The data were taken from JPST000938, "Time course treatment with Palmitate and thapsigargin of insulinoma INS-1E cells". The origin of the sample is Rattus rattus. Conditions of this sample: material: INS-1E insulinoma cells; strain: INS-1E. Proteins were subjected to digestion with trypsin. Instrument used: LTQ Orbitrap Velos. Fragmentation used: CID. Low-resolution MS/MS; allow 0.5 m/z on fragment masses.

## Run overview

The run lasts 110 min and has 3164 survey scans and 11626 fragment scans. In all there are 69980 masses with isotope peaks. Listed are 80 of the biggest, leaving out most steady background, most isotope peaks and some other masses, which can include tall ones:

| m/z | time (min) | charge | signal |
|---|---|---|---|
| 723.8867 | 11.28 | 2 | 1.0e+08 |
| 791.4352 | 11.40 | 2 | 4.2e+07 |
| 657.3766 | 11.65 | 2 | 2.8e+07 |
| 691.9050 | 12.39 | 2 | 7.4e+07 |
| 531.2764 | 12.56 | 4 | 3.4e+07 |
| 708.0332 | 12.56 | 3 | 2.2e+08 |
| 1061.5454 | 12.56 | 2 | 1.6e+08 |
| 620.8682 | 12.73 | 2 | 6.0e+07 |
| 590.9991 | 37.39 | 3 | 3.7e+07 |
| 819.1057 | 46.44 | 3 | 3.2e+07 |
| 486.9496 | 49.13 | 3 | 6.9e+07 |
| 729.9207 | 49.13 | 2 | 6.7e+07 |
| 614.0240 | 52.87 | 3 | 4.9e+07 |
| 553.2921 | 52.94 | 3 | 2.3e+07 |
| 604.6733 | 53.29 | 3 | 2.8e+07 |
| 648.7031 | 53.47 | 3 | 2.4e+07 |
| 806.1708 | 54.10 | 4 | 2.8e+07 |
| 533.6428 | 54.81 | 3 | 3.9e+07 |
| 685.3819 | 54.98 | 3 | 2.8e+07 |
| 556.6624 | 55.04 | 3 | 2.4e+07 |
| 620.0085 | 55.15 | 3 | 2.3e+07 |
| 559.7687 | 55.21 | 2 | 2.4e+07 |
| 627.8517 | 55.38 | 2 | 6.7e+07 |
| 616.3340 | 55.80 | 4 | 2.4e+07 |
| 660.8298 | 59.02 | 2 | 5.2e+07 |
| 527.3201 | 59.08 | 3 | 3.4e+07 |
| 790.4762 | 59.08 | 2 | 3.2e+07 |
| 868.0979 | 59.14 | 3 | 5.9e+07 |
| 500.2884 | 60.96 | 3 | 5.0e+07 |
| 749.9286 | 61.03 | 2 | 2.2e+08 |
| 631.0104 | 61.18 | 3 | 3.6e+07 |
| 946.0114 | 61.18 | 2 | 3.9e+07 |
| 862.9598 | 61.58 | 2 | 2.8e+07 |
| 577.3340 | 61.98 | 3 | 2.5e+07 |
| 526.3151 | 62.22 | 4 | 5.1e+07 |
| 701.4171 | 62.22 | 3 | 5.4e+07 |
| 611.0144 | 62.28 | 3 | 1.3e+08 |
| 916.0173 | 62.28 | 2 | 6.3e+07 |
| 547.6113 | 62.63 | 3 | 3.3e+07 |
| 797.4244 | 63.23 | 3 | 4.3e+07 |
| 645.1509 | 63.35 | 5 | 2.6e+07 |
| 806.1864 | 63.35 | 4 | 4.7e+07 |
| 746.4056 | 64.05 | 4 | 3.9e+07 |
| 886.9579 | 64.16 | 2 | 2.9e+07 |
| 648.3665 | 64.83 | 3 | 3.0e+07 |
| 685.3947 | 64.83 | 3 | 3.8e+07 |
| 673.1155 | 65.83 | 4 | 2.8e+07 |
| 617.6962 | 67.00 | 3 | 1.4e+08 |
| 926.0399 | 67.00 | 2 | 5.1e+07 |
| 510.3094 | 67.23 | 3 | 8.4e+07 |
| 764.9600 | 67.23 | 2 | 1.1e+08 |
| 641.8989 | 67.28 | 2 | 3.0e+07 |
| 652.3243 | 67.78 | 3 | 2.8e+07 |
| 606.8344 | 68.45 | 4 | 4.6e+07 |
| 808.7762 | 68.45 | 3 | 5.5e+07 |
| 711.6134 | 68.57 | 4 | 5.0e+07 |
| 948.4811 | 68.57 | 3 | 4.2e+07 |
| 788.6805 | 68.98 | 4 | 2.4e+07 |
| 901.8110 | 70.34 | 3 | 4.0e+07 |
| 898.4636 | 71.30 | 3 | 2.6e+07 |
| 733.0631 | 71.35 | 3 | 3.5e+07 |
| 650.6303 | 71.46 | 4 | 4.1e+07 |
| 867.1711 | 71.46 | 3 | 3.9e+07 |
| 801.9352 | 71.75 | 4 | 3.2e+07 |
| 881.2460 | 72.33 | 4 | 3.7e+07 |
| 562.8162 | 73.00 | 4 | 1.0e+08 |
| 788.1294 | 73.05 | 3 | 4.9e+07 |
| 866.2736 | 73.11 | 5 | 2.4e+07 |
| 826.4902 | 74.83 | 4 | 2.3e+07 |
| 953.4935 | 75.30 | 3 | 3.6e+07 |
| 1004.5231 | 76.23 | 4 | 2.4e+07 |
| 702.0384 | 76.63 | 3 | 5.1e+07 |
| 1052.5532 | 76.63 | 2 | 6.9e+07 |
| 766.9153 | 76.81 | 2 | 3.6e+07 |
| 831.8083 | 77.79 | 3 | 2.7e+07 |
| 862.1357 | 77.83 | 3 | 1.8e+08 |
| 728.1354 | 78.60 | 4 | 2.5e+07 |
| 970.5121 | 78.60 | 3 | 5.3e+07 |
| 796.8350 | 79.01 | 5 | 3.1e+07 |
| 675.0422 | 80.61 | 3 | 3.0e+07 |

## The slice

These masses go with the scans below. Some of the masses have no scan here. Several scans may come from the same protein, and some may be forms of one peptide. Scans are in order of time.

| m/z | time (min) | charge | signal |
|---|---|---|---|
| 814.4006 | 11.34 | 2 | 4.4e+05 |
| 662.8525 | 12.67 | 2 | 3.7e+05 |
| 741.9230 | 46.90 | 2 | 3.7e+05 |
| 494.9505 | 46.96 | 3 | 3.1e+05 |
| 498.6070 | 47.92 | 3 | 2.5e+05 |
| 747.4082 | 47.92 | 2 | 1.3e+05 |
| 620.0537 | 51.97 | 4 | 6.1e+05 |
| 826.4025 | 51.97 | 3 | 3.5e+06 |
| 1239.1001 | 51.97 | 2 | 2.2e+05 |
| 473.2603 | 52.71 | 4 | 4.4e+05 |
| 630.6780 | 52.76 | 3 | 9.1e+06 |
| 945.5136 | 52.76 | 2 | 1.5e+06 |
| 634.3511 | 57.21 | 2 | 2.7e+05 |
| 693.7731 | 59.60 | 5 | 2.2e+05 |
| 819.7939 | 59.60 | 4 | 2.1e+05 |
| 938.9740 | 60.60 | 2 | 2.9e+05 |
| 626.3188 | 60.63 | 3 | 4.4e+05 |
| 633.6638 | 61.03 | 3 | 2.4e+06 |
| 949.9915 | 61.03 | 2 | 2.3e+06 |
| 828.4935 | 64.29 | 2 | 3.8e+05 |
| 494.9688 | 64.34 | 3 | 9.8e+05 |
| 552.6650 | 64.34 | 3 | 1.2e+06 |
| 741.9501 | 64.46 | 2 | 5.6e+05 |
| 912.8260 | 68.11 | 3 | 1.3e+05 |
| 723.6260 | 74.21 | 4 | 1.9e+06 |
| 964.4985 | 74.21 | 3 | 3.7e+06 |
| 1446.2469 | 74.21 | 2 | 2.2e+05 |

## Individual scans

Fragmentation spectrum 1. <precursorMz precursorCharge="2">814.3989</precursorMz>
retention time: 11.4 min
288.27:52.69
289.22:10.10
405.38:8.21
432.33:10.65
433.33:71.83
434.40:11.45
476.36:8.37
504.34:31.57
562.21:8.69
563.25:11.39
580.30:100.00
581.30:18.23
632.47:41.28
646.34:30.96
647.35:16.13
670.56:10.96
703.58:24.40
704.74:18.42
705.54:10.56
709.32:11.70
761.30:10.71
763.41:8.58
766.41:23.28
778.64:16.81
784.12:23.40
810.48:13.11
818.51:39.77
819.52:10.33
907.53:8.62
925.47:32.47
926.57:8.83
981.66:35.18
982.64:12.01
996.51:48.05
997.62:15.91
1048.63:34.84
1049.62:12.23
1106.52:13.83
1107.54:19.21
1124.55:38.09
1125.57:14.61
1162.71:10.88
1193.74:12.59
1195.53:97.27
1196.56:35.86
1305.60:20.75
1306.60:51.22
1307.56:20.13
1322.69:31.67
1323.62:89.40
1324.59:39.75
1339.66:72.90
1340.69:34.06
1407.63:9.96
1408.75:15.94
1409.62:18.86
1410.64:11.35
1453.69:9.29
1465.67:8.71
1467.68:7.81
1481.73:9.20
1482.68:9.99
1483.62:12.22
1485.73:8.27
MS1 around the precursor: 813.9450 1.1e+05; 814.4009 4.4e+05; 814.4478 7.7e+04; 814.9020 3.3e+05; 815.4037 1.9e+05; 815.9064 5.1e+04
Assignment: [iTRAQ8plex]-QAQADTEGGYQR [almost certain]
Identified fragments:
405.38	a1
433.33	b1
434.40	b1 iso1
476.36	a2
504.34	b2
563.25	y5-NH3 or y10²⁺
580.30	y5
581.30	y5 iso1
632.47	b3
703.58	b4
709.32	y6
810.48	y7
818.51	b5
819.52	b5 iso1
925.47	y8
926.57	y8 iso1
996.51	y9
997.62	y9 iso1
1048.63	b7
1049.62	b7 iso1
1106.52	y10-H2O
1107.54	y10-NH3
1124.55	y10
1125.57	y10 iso1
1162.71	b9
1195.53	y11
1196.56	y11 iso1
1453.69	b11

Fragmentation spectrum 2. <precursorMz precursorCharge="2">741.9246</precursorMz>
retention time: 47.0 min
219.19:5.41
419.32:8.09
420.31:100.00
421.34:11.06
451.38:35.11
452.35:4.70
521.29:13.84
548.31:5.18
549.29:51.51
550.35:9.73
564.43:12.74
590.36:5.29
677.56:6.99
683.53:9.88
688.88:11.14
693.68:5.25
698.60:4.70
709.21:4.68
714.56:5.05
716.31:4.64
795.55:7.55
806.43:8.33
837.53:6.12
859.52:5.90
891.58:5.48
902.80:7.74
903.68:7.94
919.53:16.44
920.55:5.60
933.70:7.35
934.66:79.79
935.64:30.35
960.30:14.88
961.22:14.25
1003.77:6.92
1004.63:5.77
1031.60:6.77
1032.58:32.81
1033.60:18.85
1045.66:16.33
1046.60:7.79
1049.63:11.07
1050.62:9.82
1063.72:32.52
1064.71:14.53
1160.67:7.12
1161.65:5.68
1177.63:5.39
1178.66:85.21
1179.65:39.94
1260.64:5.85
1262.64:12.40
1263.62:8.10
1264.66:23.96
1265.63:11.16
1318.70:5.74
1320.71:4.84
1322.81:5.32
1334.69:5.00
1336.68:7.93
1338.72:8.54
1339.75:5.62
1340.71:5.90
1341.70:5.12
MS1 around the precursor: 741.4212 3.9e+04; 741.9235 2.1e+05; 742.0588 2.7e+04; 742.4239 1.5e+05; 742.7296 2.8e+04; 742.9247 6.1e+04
Assignment: [iTRAQ8plex]-DEPC[Carbamidomethyl]LLK[iTRAQ8plex] [highly likely]
Identified fragments:
419.32	y4²⁺
420.31	b1
421.34	b1 iso1
451.38	y1
452.35	y1 iso1
521.29	a2
549.29	b2
550.35	b2 iso1
564.43	y2
677.56	y3
806.43	b4
837.53	y4
891.58	a5
919.53	b5
920.55	b5 iso1
934.66	y5
935.64	y5 iso1
1032.58	b6
1033.60	b6 iso1
1045.66	y6-H2O
1063.72	y6
1064.71	y6 iso1

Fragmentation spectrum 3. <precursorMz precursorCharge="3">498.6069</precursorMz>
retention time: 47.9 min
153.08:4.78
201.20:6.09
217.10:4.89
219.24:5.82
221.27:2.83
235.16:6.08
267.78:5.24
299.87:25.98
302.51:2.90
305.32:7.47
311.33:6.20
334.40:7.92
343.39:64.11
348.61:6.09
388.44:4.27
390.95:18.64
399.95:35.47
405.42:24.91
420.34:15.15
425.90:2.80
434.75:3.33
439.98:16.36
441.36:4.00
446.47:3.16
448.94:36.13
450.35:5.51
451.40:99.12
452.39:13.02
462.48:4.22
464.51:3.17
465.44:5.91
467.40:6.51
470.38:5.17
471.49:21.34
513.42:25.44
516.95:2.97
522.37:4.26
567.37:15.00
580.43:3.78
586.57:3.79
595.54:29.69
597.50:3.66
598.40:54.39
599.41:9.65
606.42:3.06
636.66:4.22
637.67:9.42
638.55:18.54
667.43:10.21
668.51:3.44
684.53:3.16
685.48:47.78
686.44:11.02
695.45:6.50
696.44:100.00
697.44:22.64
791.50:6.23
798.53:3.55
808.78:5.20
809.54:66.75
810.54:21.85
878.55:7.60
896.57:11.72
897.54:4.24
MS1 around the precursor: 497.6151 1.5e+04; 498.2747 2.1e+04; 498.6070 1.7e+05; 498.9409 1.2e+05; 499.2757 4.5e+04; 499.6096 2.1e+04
Assignment: [iTRAQ8plex]-DFELSM[Oxidation]K[iTRAQ8plex] [highly likely]
Identified fragments:
299.87	y2²⁺
343.39	y3²⁺
390.95	y4-H2O²⁺
399.95	y4²⁺
405.42	b4²⁺
420.34	b1
439.98	b5-H2O²⁺
448.94	b5²⁺
451.40	y1
452.39	y1 iso1
464.51	y5²⁺
513.42	b6-H2O²⁺
522.37	b6²⁺
567.37	b2
580.43	y2-H2O
598.40	y2
599.41	y2 iso1
667.43	y3-H2O
685.48	y3
686.44	y3 iso1
696.44	b3
697.44	b3 iso1
791.50	b4-H2O
798.53	y4
809.54	b4
810.54	b4 iso1
878.55	b5-H2O
896.57	b5
897.54	b5 iso1

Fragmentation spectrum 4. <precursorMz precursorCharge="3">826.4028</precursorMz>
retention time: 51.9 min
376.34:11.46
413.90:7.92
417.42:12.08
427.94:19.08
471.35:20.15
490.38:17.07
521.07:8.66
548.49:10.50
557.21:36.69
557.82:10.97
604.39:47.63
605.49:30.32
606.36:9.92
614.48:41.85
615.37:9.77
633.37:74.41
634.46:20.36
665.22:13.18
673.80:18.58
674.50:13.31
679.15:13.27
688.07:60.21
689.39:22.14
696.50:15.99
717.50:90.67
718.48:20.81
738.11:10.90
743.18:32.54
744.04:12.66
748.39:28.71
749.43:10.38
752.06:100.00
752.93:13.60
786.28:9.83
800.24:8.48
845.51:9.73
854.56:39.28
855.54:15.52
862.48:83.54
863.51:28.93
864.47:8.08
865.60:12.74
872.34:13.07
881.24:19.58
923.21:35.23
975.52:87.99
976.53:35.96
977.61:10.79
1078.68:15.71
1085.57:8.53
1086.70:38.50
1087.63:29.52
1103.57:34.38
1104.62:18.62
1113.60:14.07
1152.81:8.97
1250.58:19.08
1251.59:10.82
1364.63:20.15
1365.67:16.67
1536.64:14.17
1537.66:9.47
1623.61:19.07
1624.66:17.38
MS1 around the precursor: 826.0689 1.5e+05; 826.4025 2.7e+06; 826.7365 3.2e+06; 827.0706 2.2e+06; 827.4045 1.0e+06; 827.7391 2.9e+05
Assignment: [iTRAQ8plex]-ANNLHSGDNFQLNDSEIER [almost certain]
Identified fragments:
376.34	b1
417.42	y3
427.94	b5²⁺
471.35	b6²⁺
490.38	b2
557.21	b8²⁺
604.39	b3
614.48	b9²⁺
633.37	y5
634.46	y5 iso1
688.07	b10²⁺
717.50	b4
718.48	b4 iso1
748.39	y6
749.43	y6 iso1
752.06	b11²⁺
845.51	y7-NH3
854.56	b5
855.54	b5 iso1
862.48	y7
863.51	y7 iso1
865.60	b13²⁺
881.24	y15²⁺
923.21	b14²⁺
975.52	y8
976.53	y8 iso1
1078.68	b17-H2O²⁺
1085.57	a8 or y9-H2O
1103.57	y9
1104.62	y9 iso1
1113.60	b8
1250.58	y10
1251.59	y10 iso1
1364.63	y11
1365.67	y11 iso1
1536.64	y13
1537.66	y13 iso1

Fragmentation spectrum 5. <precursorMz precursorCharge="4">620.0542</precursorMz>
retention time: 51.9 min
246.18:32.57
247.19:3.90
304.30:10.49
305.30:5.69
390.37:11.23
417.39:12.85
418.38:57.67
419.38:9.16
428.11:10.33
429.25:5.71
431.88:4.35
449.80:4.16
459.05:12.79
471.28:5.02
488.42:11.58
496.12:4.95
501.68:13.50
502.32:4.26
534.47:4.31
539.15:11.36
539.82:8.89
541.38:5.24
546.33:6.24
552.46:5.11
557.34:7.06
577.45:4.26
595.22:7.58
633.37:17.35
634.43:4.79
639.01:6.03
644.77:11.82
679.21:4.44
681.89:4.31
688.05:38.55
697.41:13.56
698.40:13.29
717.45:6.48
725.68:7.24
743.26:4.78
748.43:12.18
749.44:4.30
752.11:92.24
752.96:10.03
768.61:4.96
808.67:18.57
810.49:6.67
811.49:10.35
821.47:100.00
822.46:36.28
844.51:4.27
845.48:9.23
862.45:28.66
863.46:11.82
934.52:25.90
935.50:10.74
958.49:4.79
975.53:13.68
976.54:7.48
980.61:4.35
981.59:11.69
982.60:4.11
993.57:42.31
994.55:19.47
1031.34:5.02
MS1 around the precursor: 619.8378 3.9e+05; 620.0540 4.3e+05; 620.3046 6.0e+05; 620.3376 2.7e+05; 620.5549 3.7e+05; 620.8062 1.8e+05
The same neutral mass as scan 4, at another charge and at about the same time. Recurring here: that scan's b8²⁺, b10²⁺, b11²⁺, y3, y5, y6, y7 and y8.
Assignment: [iTRAQ8plex]-ANNLHSGDNFQLNDSEIER [almost certain]
Identified fragments:
304.30	y2
417.39	y3
428.11	b5²⁺
431.88	y7²⁺
471.28	b6²⁺
488.42	y8²⁺
546.33	y4
552.46	y9²⁺
557.34	b8²⁺
633.37	y5
634.43	y5 iso1
688.05	b10²⁺
717.45	b4
748.43	y6
749.44	y6 iso1
752.11	b11²⁺
808.67	b12²⁺
844.51	y7-H2O
845.48	y7-NH3
862.45	y7
863.46	y7 iso1
958.49	y8-NH3
975.53	y8
976.54	y8 iso1
980.61	b7-H2O
981.59	b7-NH3
982.60	b7-NH3 iso1

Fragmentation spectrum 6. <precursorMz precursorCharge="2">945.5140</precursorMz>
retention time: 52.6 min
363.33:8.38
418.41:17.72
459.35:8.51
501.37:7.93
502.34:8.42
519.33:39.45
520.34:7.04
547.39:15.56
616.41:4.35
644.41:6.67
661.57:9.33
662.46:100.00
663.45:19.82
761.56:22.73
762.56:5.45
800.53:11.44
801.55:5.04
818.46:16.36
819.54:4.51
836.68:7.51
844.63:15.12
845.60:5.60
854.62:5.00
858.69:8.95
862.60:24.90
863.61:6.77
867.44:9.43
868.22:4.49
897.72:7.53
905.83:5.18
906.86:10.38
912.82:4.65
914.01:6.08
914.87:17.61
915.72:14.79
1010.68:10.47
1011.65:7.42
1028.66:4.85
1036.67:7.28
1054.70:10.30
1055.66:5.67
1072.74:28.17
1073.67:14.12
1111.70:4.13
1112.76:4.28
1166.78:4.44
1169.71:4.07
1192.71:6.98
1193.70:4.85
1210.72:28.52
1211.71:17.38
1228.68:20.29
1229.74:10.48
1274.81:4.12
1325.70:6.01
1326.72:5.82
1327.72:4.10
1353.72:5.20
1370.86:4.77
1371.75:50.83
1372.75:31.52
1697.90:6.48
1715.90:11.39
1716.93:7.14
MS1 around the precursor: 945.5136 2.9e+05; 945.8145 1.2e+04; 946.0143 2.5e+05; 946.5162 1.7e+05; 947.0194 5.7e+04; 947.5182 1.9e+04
Assignment: [iTRAQ8plex]-IEDVTPIPSDSTRR [almost certain]
Identified fragments:
418.41	b1
501.37	y4-H2O
502.34	y4-NH3
519.33	y4 or a2
547.39	b2
616.41	y5-H2O
644.41	b3-H2O
662.46	b3
663.45	b3 iso1
761.56	b4
762.56	b4 iso1
800.53	y7-H2O
818.46	y7
819.54	y7 iso1
844.63	b5-H2O
845.60	b5-H2O iso1
858.69	b13²⁺
862.60	b5
863.61	b5 iso1
1010.68	y9-H2O
1028.66	y9
1054.70	b7-H2O
1055.66	b7-H2O iso1
1072.74	b7
1073.67	b7 iso1
1111.70	y10-H2O
1112.76	y10-NH3
1169.71	b8
1210.72	y11-H2O
1211.71	y11-H2O iso1
1228.68	y11
1229.74	y11 iso1
1325.70	y12-H2O
1353.72	b10-H2O
1371.75	b10
1372.75	b10 iso1
1697.90	b13-H2O
1715.90	b13
1716.93	b13 iso1

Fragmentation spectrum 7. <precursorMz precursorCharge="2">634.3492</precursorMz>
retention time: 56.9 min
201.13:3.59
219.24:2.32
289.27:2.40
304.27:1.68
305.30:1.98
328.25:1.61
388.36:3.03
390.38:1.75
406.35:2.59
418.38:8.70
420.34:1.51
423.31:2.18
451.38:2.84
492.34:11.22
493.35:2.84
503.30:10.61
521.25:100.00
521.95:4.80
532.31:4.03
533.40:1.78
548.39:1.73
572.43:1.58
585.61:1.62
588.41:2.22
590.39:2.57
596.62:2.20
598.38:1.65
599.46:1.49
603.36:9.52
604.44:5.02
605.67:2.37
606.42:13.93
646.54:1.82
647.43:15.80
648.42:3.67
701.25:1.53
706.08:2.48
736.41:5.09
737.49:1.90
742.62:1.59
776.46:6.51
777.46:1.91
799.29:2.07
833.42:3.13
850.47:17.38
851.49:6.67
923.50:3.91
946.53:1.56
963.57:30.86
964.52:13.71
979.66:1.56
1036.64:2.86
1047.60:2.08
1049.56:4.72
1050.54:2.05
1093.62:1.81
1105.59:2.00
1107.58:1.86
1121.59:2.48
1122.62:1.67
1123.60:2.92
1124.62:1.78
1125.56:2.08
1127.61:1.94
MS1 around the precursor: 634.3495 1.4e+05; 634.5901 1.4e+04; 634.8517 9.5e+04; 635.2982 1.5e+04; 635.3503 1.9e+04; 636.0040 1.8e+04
Assignment: [iTRAQ8plex]-LNDEFLGR [almost certain]
Identified fragments:
418.38	b1
492.34	y4
493.35	y4 iso1
532.31	b2
533.40	b2 iso1
603.36	y5-H2O
647.43	b3
648.42	b3 iso1
736.41	y6
737.49	y6 iso1
776.46	b4
777.46	b4 iso1
833.42	y7-NH3
850.47	y7
851.49	y7 iso1
923.50	b5
1036.64	b6
1093.62	b7

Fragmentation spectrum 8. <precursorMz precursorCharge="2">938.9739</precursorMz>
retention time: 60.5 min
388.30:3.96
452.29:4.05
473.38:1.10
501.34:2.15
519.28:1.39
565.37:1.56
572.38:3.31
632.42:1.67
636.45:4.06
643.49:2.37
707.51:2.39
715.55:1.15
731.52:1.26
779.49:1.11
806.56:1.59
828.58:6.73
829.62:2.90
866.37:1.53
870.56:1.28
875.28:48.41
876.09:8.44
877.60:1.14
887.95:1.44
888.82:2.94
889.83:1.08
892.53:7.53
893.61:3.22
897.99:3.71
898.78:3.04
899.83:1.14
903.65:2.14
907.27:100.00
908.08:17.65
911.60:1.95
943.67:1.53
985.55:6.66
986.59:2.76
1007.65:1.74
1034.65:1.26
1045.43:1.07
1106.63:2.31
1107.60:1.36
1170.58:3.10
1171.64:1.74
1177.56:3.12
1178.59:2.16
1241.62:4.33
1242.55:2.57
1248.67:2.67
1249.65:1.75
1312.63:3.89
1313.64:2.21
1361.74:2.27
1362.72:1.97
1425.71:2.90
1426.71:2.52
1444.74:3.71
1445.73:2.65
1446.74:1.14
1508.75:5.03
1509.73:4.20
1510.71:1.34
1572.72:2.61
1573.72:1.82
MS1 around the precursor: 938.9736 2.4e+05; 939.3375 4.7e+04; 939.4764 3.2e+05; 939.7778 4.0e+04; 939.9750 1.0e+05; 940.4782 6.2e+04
Assignment: [iTRAQ8plex]-M[Oxidation]LAAYDLM[Oxidation]IQESR [almost certain]
Identified fragments:
452.29	b1
501.34	y4-H2O
519.28	y4
632.42	y5
636.45	b3
707.51	b4
870.56	b5
892.53	y7
893.61	y7 iso1
985.55	b6
986.59	b6 iso1
1170.58	y9
1171.64	y9 iso1
1241.62	y10
1242.55	y10 iso1
1312.63	y11
1313.64	y11 iso1
1425.71	y12
1426.71	y12 iso1

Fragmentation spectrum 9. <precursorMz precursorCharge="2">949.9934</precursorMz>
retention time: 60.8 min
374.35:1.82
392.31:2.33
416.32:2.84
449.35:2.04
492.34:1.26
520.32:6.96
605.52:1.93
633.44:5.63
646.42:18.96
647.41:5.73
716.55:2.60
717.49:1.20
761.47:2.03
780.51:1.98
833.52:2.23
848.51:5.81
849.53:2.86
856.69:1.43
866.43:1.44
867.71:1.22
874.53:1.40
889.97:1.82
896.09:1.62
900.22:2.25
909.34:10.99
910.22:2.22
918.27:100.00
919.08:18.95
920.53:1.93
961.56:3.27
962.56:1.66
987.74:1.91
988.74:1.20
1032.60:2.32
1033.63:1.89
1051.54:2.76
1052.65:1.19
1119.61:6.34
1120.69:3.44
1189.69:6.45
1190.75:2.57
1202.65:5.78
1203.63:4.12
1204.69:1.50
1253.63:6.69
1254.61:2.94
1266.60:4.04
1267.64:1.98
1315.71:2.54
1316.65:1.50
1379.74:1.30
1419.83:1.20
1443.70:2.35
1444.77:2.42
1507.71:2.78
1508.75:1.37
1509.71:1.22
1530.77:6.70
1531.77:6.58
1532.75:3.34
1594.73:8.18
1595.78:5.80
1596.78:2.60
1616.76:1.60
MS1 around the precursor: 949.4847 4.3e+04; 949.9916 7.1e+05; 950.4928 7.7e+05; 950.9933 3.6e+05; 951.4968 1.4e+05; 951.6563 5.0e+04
Assignment: [iTRAQ8plex]-SGAIM[Oxidation]SALSDTEIQR [almost certain]
Identified fragments:
392.31	b1
416.32	y3
449.35	b2
492.34	a3
520.32	b3
633.44	b4
646.42	y5
647.41	y5 iso1
761.47	y6
780.51	b5
848.51	y7
920.53	b7-H2O
961.56	y8
962.56	y8 iso1
1032.60	y9
1051.54	b8
1052.65	b8 iso1
1119.61	y10
1253.63	b10
1254.61	b10 iso1
1266.60	y11
1267.64	y11 iso1
1507.71	y14
1508.75	y14 iso1

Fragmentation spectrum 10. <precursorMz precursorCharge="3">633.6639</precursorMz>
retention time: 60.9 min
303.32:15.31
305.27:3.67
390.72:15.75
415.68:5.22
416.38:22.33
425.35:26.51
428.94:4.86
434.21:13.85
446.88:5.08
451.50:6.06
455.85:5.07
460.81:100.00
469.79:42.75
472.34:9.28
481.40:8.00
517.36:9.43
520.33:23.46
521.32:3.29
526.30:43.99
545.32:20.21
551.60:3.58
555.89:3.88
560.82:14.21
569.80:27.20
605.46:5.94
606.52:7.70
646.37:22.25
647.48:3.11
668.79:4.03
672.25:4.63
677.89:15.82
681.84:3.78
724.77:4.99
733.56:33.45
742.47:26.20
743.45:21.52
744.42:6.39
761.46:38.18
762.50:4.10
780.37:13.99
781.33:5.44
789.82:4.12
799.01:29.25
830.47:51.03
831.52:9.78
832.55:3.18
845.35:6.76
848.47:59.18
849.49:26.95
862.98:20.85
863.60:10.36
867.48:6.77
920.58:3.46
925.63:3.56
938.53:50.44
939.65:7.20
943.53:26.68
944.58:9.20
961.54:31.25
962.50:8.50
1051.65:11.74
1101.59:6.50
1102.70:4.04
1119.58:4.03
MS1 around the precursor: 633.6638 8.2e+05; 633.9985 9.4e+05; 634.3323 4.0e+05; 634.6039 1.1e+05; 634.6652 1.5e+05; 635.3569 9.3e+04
Same neutral mass as scan 9, in a different charge state and at about the same time. Recurring here: scan 9's b5, b8, y3, y5, y6, y7, y8 and y10.
Assignment: [iTRAQ8plex]-SGAIM[Oxidation]SALSDTEIQR [almost certain]
Identified fragments:
303.32	y2
390.72	b5²⁺
416.38	y3
460.81	b7-H2O²⁺
469.79	b7²⁺
472.34	y8-H2O²⁺
481.40	y8²⁺
520.33	b3
521.32	b3 iso1
526.30	b8²⁺
545.32	y4
569.80	b9²⁺
605.46	a4
646.37	y5
647.48	y5 iso1
677.89	b11²⁺
733.56	b12-H2O²⁺
742.47	b12²⁺
761.46	y6
780.37	b5
781.33	b5 iso1
799.01	b13²⁺
848.47	y7
862.98	b14²⁺
867.48	b6
920.58	b7-H2O
938.53	b7
939.65	b7 iso1
943.53	y8-H2O
944.58	y8-H2O iso1
961.54	y8
962.50	y8 iso1
1051.65	b8
1101.59	y10-H2O
1102.70	y10-H2O iso1
1119.58	y10

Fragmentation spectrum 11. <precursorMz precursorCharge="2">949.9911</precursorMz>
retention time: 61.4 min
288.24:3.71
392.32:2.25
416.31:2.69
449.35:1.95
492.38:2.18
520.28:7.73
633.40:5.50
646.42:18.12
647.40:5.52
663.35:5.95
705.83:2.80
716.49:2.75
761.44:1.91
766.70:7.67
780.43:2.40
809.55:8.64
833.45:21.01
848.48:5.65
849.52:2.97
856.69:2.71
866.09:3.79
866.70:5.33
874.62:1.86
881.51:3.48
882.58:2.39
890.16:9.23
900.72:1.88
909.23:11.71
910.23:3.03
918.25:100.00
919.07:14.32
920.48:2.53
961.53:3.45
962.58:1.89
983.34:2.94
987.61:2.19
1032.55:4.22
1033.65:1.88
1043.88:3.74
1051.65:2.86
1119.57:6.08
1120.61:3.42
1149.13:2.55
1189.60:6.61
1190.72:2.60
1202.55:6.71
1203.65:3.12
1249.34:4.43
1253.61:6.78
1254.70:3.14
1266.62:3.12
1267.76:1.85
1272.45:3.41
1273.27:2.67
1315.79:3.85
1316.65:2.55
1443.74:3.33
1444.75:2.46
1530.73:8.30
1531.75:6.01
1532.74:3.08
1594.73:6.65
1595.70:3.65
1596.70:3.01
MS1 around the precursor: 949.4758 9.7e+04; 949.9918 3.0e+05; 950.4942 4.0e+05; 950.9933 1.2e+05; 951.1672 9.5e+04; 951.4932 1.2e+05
Same neutral mass as scan 10, in a different charge state. Shared peaks include that scan's b5, b8, y3, y5, y6, y7, y8 and y10.
Assignment: [iTRAQ8plex]-SGAIM[Oxidation]SALSDTEIQR [almost certain]
Identified fragments:
392.32	b1
416.31	y3
449.35	b2
492.38	a3
520.28	b3
633.40	b4
646.42	y5
647.40	y5 iso1
761.44	y6
780.43	b5
848.48	y7
920.48	b7-H2O
961.53	y8
962.58	y8 iso1
1032.55	y9
1051.65	b8
1119.57	y10
1253.61	b10
1254.70	b10 iso1
1266.62	y11
1267.76	y11 iso1

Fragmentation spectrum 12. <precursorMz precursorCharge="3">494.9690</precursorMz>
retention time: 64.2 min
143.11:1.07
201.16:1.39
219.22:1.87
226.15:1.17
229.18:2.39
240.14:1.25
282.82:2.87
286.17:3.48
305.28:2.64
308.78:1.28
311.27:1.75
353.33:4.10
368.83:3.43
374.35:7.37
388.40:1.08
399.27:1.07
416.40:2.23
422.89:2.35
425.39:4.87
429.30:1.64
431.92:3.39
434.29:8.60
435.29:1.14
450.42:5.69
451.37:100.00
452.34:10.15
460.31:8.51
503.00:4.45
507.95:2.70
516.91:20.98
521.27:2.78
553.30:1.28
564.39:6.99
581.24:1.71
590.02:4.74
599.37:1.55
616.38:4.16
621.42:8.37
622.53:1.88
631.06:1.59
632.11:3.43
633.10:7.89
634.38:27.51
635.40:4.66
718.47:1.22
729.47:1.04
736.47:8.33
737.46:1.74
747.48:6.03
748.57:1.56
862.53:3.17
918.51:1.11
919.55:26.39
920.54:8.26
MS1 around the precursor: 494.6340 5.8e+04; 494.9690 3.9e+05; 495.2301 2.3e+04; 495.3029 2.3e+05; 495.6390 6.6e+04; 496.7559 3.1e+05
Assignment: [iTRAQ8plex]-ESILDGLK[iTRAQ8plex] [more likely than not]; [iTRAQ8plex]-ESLIDGIK[iTRAQ8plex] [less likely]
Identified fragments (top candidate):
282.82	y2²⁺
368.83	y4²⁺
374.35	b4²⁺
416.40	y5-H2O²⁺
422.89	b5-H2O²⁺
425.39	y5²⁺
431.92	b5²⁺
434.29	b1
435.29	b1 iso1
451.37	y1
452.34	y1 iso1
460.31	b6²⁺
507.95	b7-H2O²⁺
521.27	b2
564.39	y2
616.38	b3-H2O
621.42	y3
622.53	y3 iso1
634.38	b3
635.40	b3 iso1
736.47	y4
737.46	y4 iso1
747.48	b4
748.57	b4 iso1
862.53	b5
919.55	b6
920.54	b6 iso1

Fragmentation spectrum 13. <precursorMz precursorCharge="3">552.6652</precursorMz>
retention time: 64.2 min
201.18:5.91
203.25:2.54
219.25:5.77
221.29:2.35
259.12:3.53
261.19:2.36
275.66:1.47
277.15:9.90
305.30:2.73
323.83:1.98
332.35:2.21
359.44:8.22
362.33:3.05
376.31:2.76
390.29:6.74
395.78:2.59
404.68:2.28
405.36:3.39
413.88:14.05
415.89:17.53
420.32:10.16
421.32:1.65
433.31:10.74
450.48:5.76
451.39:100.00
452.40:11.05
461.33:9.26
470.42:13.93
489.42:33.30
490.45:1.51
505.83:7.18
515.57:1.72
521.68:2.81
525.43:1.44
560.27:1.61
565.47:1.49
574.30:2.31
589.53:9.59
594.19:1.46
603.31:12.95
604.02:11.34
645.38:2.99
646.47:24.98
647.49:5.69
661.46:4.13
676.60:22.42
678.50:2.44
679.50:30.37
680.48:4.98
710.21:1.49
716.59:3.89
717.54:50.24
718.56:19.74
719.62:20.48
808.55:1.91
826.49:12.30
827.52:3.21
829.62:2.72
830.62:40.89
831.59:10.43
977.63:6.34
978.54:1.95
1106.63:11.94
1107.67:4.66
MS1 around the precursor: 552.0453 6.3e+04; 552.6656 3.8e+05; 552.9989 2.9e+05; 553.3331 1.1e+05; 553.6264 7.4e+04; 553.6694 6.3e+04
Assignment: [iTRAQ8plex]-DILALM[Oxidation]EVK[iTRAQ8plex] [almost certain]
Identified fragments:
359.44	b4²⁺
413.88	y4²⁺
415.89	b5²⁺
420.32	b1
421.32	b1 iso1
433.31	y1-H2O
451.39	y1
452.40	y1 iso1
461.33	y5-H2O²⁺
470.42	y5²⁺
489.42	b6²⁺
505.83	y6²⁺
603.31	b8²⁺
646.47	b3
647.49	b3 iso1
661.46	y3-H2O
679.50	y3
680.48	y3 iso1
717.54	b4
718.56	b4 iso1
826.49	y4
827.52	y4 iso1
830.62	b5
831.59	b5 iso1
977.63	b6
978.54	b6 iso1
1106.63	b7
1107.67	b7 iso1

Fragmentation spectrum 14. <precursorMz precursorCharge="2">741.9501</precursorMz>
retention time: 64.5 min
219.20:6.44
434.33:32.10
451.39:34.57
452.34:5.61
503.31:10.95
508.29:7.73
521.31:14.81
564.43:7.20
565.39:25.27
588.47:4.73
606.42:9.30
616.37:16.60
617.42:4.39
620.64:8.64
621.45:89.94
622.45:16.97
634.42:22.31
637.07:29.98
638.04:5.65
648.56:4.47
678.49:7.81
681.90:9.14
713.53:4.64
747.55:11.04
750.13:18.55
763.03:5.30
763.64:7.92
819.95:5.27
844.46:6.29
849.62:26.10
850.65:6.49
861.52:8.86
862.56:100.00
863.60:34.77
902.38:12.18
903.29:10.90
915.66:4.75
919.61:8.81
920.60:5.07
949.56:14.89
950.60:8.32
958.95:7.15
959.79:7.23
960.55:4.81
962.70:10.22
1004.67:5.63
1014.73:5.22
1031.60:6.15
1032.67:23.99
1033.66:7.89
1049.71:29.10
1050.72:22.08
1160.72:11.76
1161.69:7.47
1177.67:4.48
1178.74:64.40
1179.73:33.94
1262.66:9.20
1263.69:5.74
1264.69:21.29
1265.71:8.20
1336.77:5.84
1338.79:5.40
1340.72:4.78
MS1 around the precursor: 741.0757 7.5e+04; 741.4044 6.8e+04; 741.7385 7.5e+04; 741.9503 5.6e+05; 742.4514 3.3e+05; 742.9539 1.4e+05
Assignment: [iTRAQ8plex]-ESILDGLK[iTRAQ8plex] [more likely than not]; [iTRAQ8plex]-ESLIDGIK[iTRAQ8plex] [less likely]
Identified fragments (top candidate):
434.33	b1
451.39	y1
452.34	y1 iso1
503.31	b2-H2O
521.31	b2
564.43	y2
606.42	a3
616.37	b3-H2O
621.45	y3
622.45	y3 iso1
634.42	b3
747.55	b4
844.46	b5-H2O
849.62	y5
850.65	y5 iso1
862.56	b5
863.60	b5 iso1
919.61	b6
920.60	b6 iso1
962.70	y6
1004.67	a7
1014.73	b7-H2O
1032.67	b7
1033.66	b7 iso1
1049.71	y7
1050.72	y7 iso1

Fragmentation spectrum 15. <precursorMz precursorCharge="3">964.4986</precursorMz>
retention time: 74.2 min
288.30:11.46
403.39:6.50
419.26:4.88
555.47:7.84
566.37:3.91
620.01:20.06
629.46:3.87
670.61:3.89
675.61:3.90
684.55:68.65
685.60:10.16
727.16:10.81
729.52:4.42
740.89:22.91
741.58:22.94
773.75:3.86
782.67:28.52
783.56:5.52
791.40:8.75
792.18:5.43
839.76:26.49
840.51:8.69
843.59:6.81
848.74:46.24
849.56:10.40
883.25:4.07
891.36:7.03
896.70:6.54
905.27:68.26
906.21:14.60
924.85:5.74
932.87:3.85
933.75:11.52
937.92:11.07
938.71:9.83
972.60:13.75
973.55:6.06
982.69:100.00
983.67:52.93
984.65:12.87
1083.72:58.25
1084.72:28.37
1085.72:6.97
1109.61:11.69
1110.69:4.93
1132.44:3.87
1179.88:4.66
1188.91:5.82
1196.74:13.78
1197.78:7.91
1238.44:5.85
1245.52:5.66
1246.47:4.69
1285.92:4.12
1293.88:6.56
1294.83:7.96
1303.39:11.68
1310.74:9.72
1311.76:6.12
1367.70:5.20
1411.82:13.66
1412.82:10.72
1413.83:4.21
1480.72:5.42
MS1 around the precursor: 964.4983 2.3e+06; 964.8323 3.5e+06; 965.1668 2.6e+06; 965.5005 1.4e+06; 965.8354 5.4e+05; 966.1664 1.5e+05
Assignment: [iTRAQ8plex]-NFYNEHEEITNLTPQQLIDLR [almost certain]
Identified fragments:
288.30	y2
403.39	y3
419.26	b1
555.47	b6²⁺
566.37	b2
620.01	b7²⁺
629.46	y5
684.55	b8²⁺
729.52	b3
740.89	b9²⁺
782.67	b10-H2O²⁺
791.40	b10²⁺
839.76	b11-H2O²⁺
843.59	b4
848.74	b11²⁺
883.25	y15-H2O²⁺
905.27	b12²⁺
972.60	b5
973.55	b5 iso1
982.69	y8
983.67	y8 iso1
1083.72	y9
1084.72	y9 iso1
1109.61	b6
1110.69	b6 iso1
1188.91	b17²⁺
1196.74	y10
1197.78	y10 iso1
1310.74	y11
1311.76	y11 iso1
1367.70	b8
1411.82	y12
1412.82	y12 iso1
1480.72	b9

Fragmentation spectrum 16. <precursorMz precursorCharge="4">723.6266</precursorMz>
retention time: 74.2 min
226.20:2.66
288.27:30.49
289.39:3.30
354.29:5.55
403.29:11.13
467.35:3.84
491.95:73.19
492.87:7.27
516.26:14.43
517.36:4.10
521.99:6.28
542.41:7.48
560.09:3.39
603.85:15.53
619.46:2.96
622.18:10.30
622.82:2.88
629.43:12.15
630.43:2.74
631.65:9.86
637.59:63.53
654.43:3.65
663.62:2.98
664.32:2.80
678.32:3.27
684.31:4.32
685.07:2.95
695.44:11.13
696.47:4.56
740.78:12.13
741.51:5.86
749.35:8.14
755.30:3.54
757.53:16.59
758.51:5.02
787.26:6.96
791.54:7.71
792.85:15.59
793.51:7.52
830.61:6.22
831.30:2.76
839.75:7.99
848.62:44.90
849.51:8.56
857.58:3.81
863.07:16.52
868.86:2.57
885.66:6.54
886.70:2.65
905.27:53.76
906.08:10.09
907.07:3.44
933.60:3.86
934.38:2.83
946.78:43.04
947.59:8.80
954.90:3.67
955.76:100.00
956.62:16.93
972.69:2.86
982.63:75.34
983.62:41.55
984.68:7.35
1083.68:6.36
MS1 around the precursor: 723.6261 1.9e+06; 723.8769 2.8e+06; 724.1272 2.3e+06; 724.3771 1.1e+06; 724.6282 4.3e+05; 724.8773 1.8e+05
Same neutral mass as scan 15, in a different charge state and at about the same time. Shared peaks include that scan's b10²⁺, b11²⁺, b12²⁺, y2, y3, y5, y8 and y9.
Assignment: [iTRAQ8plex]-NFYNEHEEITNLTPQQLIDLR [almost certain]
Identified fragments:
288.27	y2
403.29	y3
491.95	y8²⁺
516.26	y4
517.36	y4 iso1
542.41	y9²⁺
629.43	y5
630.43	y5 iso1
740.78	b9²⁺
757.53	y6
758.51	y6 iso1
791.54	b10²⁺
848.62	b11²⁺
885.66	y7
886.70	y7 iso1
905.27	b12²⁺
946.78	b13-H2O²⁺
955.76	b13²⁺
982.63	y8
983.62	y8 iso1
1083.68	y9

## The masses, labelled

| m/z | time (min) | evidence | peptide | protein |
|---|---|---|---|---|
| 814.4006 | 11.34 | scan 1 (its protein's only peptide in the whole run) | [iTRAQ8plex]-QAQADTEGGYQR | Nrsn1 (rests on one peptide) |
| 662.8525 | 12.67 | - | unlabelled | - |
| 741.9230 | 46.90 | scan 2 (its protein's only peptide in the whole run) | [iTRAQ8plex]-DEPC[Carbamidomethyl]LLK[iTRAQ8plex] | Flnb (rests on one peptide) |
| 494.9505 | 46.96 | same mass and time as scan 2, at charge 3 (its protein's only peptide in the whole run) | [iTRAQ8plex]-DEPC[Carbamidomethyl]LLK[iTRAQ8plex] | Flnb (rests on one peptide) |
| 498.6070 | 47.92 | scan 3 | [iTRAQ8plex]-DFELSM[Oxidation]K[iTRAQ8plex] | Plcl1 |
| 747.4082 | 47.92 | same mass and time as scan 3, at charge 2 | [iTRAQ8plex]-DFELSM[Oxidation]K[iTRAQ8plex] | Plcl1 |
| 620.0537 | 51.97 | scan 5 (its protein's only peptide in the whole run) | [iTRAQ8plex]-ANNLHSGDNFQLNDSEIER | Osbpl8 (rests on one peptide) |
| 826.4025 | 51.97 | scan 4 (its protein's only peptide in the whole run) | [iTRAQ8plex]-ANNLHSGDNFQLNDSEIER | Osbpl8 (rests on one peptide) |
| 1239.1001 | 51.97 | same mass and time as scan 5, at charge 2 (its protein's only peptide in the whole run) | [iTRAQ8plex]-ANNLHSGDNFQLNDSEIER | Osbpl8 (rests on one peptide) |
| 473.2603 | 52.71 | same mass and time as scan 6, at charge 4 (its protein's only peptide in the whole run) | [iTRAQ8plex]-IEDVTPIPSDSTRR | Rps14 (rests on one peptide) |
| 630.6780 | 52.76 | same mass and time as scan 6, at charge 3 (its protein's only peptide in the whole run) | [iTRAQ8plex]-IEDVTPIPSDSTRR | Rps14 (rests on one peptide) |
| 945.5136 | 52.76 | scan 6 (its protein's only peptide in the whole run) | [iTRAQ8plex]-IEDVTPIPSDSTRR | Rps14 (rests on one peptide) |
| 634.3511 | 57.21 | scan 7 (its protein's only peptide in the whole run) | [iTRAQ8plex]-LNDEFLGR | Arid4a (rests on one peptide) |
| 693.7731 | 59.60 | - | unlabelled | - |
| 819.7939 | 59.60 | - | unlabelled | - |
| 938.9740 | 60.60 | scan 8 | [iTRAQ8plex]-M[Oxidation]LAAYDLM[Oxidation]IQESR | Plcl1 |
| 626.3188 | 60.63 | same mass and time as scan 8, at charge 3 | [iTRAQ8plex]-M[Oxidation]LAAYDLM[Oxidation]IQESR | Plcl1 |
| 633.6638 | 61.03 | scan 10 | [iTRAQ8plex]-SGAIM[Oxidation]SALSDTEIQR | Ppfia4 |
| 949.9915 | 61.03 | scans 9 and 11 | [iTRAQ8plex]-SGAIM[Oxidation]SALSDTEIQR | Ppfia4 |
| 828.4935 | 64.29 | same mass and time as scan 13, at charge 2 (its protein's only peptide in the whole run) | [iTRAQ8plex]-DILALM[Oxidation]EVK[iTRAQ8plex] | Thap11 (rests on one peptide) |
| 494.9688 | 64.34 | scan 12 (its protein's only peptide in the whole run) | [iTRAQ8plex]-ESILDGLK[iTRAQ8plex] (I or L uncertain) | Ahcy (or a close relative) (rests on one peptide) |
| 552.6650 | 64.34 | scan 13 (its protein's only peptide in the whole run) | [iTRAQ8plex]-DILALM[Oxidation]EVK[iTRAQ8plex] | Thap11 (rests on one peptide) |
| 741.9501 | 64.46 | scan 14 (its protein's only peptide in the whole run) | [iTRAQ8plex]-ESILDGLK[iTRAQ8plex] (I or L uncertain) | Ahcy (or a close relative) (rests on one peptide) |
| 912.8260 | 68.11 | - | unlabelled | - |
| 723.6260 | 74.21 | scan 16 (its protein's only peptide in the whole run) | [iTRAQ8plex]-NFYNEHEEITNLTPQQLIDLR | Ddx42 (rests on one peptide) |
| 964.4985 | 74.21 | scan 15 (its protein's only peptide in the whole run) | [iTRAQ8plex]-NFYNEHEEITNLTPQQLIDLR | Ddx42 (rests on one peptide) |
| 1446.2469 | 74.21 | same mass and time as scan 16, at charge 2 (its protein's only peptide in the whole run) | [iTRAQ8plex]-NFYNEHEEITNLTPQQLIDLR | Ddx42 (rests on one peptide) |

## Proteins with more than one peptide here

- Scans 3 and 8: 2 peptides of Inactive phospholipase C-like protein 1 (Plcl1, Q62688, Rattus norvegicus). These scans cover residues 600-606 and 968-980 of its 1096 residues.